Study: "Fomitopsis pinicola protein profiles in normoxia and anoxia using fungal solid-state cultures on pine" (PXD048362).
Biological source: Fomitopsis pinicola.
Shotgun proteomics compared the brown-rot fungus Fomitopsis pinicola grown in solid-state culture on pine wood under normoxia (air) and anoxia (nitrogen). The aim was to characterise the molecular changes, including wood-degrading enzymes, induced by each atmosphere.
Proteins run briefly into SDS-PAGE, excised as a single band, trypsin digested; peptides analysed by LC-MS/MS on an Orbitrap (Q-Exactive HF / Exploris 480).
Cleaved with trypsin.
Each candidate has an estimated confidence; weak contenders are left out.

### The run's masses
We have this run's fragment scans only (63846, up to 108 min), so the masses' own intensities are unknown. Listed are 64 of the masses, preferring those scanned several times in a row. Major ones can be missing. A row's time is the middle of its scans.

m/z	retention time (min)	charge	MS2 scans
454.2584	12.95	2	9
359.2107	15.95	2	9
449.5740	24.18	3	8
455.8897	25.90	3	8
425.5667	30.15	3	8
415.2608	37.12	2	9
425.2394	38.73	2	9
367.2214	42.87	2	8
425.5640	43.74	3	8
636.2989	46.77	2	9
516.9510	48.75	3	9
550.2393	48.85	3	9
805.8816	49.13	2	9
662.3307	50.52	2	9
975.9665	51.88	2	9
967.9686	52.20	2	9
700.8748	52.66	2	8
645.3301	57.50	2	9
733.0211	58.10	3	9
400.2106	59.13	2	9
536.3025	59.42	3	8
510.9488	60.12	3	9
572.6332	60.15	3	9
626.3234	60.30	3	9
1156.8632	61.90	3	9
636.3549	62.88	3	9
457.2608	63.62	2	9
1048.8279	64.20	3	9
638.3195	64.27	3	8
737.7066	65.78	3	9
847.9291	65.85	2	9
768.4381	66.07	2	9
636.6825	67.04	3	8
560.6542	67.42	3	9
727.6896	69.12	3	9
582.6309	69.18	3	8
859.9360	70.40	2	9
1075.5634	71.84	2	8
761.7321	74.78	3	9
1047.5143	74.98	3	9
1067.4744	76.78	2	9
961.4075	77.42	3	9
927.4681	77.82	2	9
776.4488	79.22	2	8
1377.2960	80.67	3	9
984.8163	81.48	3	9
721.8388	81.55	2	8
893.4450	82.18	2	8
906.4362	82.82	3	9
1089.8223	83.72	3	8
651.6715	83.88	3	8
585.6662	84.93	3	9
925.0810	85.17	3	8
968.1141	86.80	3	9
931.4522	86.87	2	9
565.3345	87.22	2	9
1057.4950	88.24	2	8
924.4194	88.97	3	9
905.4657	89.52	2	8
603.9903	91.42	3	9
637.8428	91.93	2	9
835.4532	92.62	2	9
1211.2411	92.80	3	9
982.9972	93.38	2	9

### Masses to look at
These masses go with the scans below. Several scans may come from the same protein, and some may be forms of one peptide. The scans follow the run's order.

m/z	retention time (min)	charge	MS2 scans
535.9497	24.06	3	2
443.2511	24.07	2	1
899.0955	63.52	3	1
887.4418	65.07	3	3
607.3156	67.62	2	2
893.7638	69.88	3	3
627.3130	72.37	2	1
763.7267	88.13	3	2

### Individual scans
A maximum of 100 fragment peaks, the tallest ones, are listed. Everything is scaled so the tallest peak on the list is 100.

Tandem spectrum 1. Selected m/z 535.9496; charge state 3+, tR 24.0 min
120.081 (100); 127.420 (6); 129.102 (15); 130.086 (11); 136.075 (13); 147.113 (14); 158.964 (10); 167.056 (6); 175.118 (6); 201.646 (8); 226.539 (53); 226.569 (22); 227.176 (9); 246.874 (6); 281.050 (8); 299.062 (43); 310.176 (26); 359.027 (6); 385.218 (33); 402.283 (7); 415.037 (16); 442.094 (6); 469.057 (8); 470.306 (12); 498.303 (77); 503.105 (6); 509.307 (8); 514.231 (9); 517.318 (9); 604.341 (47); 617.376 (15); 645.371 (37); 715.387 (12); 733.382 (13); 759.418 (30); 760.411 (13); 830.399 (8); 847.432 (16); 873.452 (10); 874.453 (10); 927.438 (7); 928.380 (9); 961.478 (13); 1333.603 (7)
Interpreted peaks:
| m/z | ion |
|---|---|
| 147.113 | y1 |
| 402.283 | y3 |
| 201.646 | y3(2+) |
| 517.318 | y4 |
| 604.341 | y5 |
| 733.382 | y6 |
| 847.432 | y7 |
| 961.478 | y8 |
| 385.218 | b3 |
| 498.303 | b4 |
| 645.371 | b5 |
| 759.418 | b6 |
| 873.452 | b7 |
| 129.102 | y1-H2O |
| 130.086 | y1-NH3 |
| 715.387 | y6-H2O |
| 830.399 | y7-NH3 |
| 120.081 | b2-NH3(2+) |
| 470.306 | a4 |
| 617.376 | a5 |
| 874.453 | b7 isotope |
Sequence: RVELFNNESDRVK, secure, 99%
Source protein: Glycogen [starch] synthase (FOMPIDRAFT_1024034, S8E491, Fomitopsis schrenkii)

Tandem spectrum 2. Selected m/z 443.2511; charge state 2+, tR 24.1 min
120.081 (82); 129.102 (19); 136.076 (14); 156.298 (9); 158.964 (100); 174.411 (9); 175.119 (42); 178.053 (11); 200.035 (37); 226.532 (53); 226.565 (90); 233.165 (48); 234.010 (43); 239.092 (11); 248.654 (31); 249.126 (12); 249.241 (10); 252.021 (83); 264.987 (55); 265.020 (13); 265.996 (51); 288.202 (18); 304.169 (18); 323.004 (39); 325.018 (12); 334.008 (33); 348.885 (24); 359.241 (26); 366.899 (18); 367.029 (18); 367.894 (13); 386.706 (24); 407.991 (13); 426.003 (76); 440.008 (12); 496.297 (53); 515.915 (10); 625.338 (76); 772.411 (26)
Interpreted peaks:
| m/z | ion |
|---|---|
| 175.119 | y1 |
| 288.202 | y2 |
| 359.241 | y3 |
| 496.297 | y4 |
| 248.654 | y4(2+) |
| 625.338 | y5 |
| 772.411 | y6 |
| 386.706 | y6(2+) |
| 304.169 | y5-H2O(2+) |
| 233.165 | a2 |
| 120.081 | imm F |
Sequence: LFEHAIR, secure, 98%
Source protein: Glycogen [starch] synthase (FOMPIDRAFT_1024034, S8E491, Fomitopsis schrenkii)

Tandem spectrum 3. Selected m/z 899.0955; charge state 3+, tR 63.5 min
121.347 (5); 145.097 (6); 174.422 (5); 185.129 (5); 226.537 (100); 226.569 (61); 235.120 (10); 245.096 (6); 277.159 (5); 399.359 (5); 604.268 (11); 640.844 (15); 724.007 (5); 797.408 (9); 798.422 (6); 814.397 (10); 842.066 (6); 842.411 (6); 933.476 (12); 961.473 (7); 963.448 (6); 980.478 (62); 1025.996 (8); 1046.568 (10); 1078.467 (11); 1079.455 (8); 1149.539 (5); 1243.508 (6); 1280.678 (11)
Interpreted peaks:
| m/z | ion |
|---|---|
| 933.476 | y8 |
| 1046.568 | y9 |
| 1280.678 | y11 |
| 640.844 | y11(2+) |
| 797.408 | y14(2+) |
| 961.473 | y17(2+) |
| 1025.996 | y18(2+) |
| 145.097 | a2 |
Sequence: TAPM(+15.99)EVEAQEPTDPHLAVTLENMR, probable, 90%
Source protein: Glycogen [starch] synthase (FOMPIDRAFT_1024034, S8E491, Fomitopsis schrenkii)

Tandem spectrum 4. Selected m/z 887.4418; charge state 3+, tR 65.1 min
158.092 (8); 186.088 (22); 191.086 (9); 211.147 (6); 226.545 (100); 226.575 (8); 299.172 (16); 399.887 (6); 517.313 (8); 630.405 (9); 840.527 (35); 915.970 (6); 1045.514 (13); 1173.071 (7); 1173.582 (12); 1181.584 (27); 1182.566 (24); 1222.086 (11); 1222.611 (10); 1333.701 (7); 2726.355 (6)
Interpreted peaks:
| m/z | ion |
|---|---|
| 517.313 | y4 |
| 630.405 | y5 |
| 840.527 | y7 |
| 1181.584 | y21(2+) |
| 186.088 | b2 |
| 299.172 | b3 |
| 1173.071 | y21-NH3(2+) |
| 158.092 | a2 |
| 1173.582 | y21-NH3(2+) isotope |
Sequence: NALPPVTTHNMADDNNDPILTQIR, uncertain, 60%
Source protein: Glycogen [starch] synthase (FOMPIDRAFT_1024034, S8E491, Fomitopsis schrenkii), if the peptide is right

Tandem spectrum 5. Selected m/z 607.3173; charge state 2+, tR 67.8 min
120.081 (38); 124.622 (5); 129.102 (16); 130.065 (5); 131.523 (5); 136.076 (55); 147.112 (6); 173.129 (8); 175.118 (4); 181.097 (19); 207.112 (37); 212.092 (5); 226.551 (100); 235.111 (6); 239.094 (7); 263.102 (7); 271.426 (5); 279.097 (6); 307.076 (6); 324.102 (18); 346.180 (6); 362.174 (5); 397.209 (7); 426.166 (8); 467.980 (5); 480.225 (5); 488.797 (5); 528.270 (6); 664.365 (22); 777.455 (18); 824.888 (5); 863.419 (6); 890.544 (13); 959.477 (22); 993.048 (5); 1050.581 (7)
Interpreted peaks:
| m/z | ion |
|---|---|
| 147.112 | y1 |
| 397.209 | y3 |
| 664.365 | y6 |
| 777.455 | y7 |
| 890.544 | y8 |
| 1050.581 | y9 |
| 324.102 | b2 |
| 129.102 | y1-H2O |
| 136.076 | imm Y |
Sequence: YC(+57.02)LIGPLSYK, secure, 99%
Source protein: Glycogen [starch] synthase (FOMPIDRAFT_1024034, S8E491, Fomitopsis schrenkii)

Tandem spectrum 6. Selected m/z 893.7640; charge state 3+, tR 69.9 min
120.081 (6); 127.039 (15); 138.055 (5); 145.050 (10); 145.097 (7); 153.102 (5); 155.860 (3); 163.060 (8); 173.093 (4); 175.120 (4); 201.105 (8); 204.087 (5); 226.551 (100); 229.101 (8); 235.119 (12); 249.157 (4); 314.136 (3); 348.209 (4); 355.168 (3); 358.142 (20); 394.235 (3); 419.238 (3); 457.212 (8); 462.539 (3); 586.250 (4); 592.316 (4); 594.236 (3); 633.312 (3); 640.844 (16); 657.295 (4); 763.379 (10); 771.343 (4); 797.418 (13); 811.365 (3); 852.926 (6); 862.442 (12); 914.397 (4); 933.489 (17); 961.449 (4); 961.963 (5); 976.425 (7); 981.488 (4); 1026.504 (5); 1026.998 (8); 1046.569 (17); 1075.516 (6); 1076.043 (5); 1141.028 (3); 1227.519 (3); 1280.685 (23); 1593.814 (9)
Relative to scan 3, the neutral mass is about 15.99 Da lighter. The peaks in common include scan 3's y8, y9, y11, y11(2+) and y14(2+).
Interpreted peaks:
| m/z | ion |
|---|---|
| 175.120 | y1 |
| 763.379 | y6 |
| 862.442 | y7 |
| 933.489 | y8 |
| 1046.569 | y9 |
| 592.316 | y10(2+) |
| 1280.685 | y11 |
| 640.844 | y11(2+) |
| 1593.814 | y14 |
| 797.418 | y14(2+) |
| 173.093 | b2 |
| 852.926 | y15-H2O(2+) |
| 811.365 | b8-H2O |
| 145.097 | a2 |
| 314.136 | int(PTD) |
| 358.142 | int(PME) |
| 457.212 | int(PMEV) |
| 657.295 | int(PMEVEA) |
Sequence: TAPMEVEAQEPTDPHLAVTLENMR, probable, 90%
Source protein: Glycogen [starch] synthase (FOMPIDRAFT_1024034, S8E491, Fomitopsis schrenkii)

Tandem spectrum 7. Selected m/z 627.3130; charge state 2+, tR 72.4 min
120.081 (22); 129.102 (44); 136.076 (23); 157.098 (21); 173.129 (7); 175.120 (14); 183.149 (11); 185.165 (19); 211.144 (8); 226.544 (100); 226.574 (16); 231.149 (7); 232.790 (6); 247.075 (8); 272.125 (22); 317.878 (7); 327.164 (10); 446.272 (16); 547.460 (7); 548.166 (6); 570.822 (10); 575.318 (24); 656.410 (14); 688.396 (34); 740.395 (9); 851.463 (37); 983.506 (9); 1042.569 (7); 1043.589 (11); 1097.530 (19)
Interpreted peaks:
| m/z | ion |
|---|---|
| 175.120 | y1 |
| 446.272 | y4 |
| 575.318 | y5 |
| 688.396 | y6 |
| 851.463 | y7 |
| 1097.530 | y9 |
| 157.098 | b2 |
| 272.125 | b3 |
| 129.102 | a2 |
| 247.075 | int(DM) |
| 136.076 | imm Y |
Sequence: GVDMYIESLAR, secure, 99%
Source protein: Glycogen [starch] synthase (FOMPIDRAFT_1024034, S8E491, Fomitopsis schrenkii)

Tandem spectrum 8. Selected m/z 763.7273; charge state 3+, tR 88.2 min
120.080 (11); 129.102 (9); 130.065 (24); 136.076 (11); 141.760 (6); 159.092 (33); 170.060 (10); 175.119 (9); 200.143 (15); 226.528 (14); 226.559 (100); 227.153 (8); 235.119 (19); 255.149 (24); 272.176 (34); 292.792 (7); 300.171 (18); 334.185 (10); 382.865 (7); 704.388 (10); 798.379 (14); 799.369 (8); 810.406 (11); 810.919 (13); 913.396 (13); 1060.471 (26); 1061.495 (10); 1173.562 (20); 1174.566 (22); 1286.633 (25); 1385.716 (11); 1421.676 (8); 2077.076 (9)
Interpreted peaks:
| m/z | ion |
|---|---|
| 175.119 | y1 |
| 798.379 | y7 |
| 913.396 | y8 |
| 1060.471 | y9 |
| 1173.562 | y10 |
| 1286.633 | y11 |
| 1385.716 | y12 |
| 810.406 | y14(2+) |
| 300.171 | b2 |
| 272.176 | a2 |
| 235.119 | int(PH) |
| 334.185 | int(PHV) |
| 120.080 | imm F |
| 136.076 | imm Y |
| 159.092 | imm W |
| 1174.566 | y10 isotope |
Sequence: WLIEGAPHVLLFDTGSQYSR, probable, 90%
Source protein: Glycogen [starch] synthase (FOMPIDRAFT_1024034, S8E491, Fomitopsis schrenkii)

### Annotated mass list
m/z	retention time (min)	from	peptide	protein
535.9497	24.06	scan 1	RVELFNNESDRVK	Glycogen [starch] synthase (S8E491)
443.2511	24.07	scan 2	LFEHAIR	Glycogen [starch] synthase (S8E491)
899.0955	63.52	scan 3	TAPM(+15.99)EVEAQEPTDPHLAVTLENMR	Glycogen [starch] synthase (S8E491)
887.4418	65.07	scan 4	NALPPVTTHNMADDNNDPILTQIR (uncertain)	Glycogen [starch] synthase (S8E491), if the peptide is right
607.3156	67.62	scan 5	YC(+57.02)LIGPLSYK	Glycogen [starch] synthase (S8E491)
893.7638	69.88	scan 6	TAPMEVEAQEPTDPHLAVTLENMR	Glycogen [starch] synthase (S8E491)
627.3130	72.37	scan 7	GVDMYIESLAR	Glycogen [starch] synthase (S8E491)
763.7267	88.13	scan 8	WLIEGAPHVLLFDTGSQYSR	Glycogen [starch] synthase (S8E491)

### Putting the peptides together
- Scans 1, 2, 3, 5, 6, 7 and 8: 6 peptides of Glycogen [starch] synthase (FOMPIDRAFT_1024034, S8E491, Fomitopsis schrenkii). These scans cover residues 46-79, 90-109, 321-331, 387-393 and 450-462 of its 736 residues. Scan 4 may belong here too.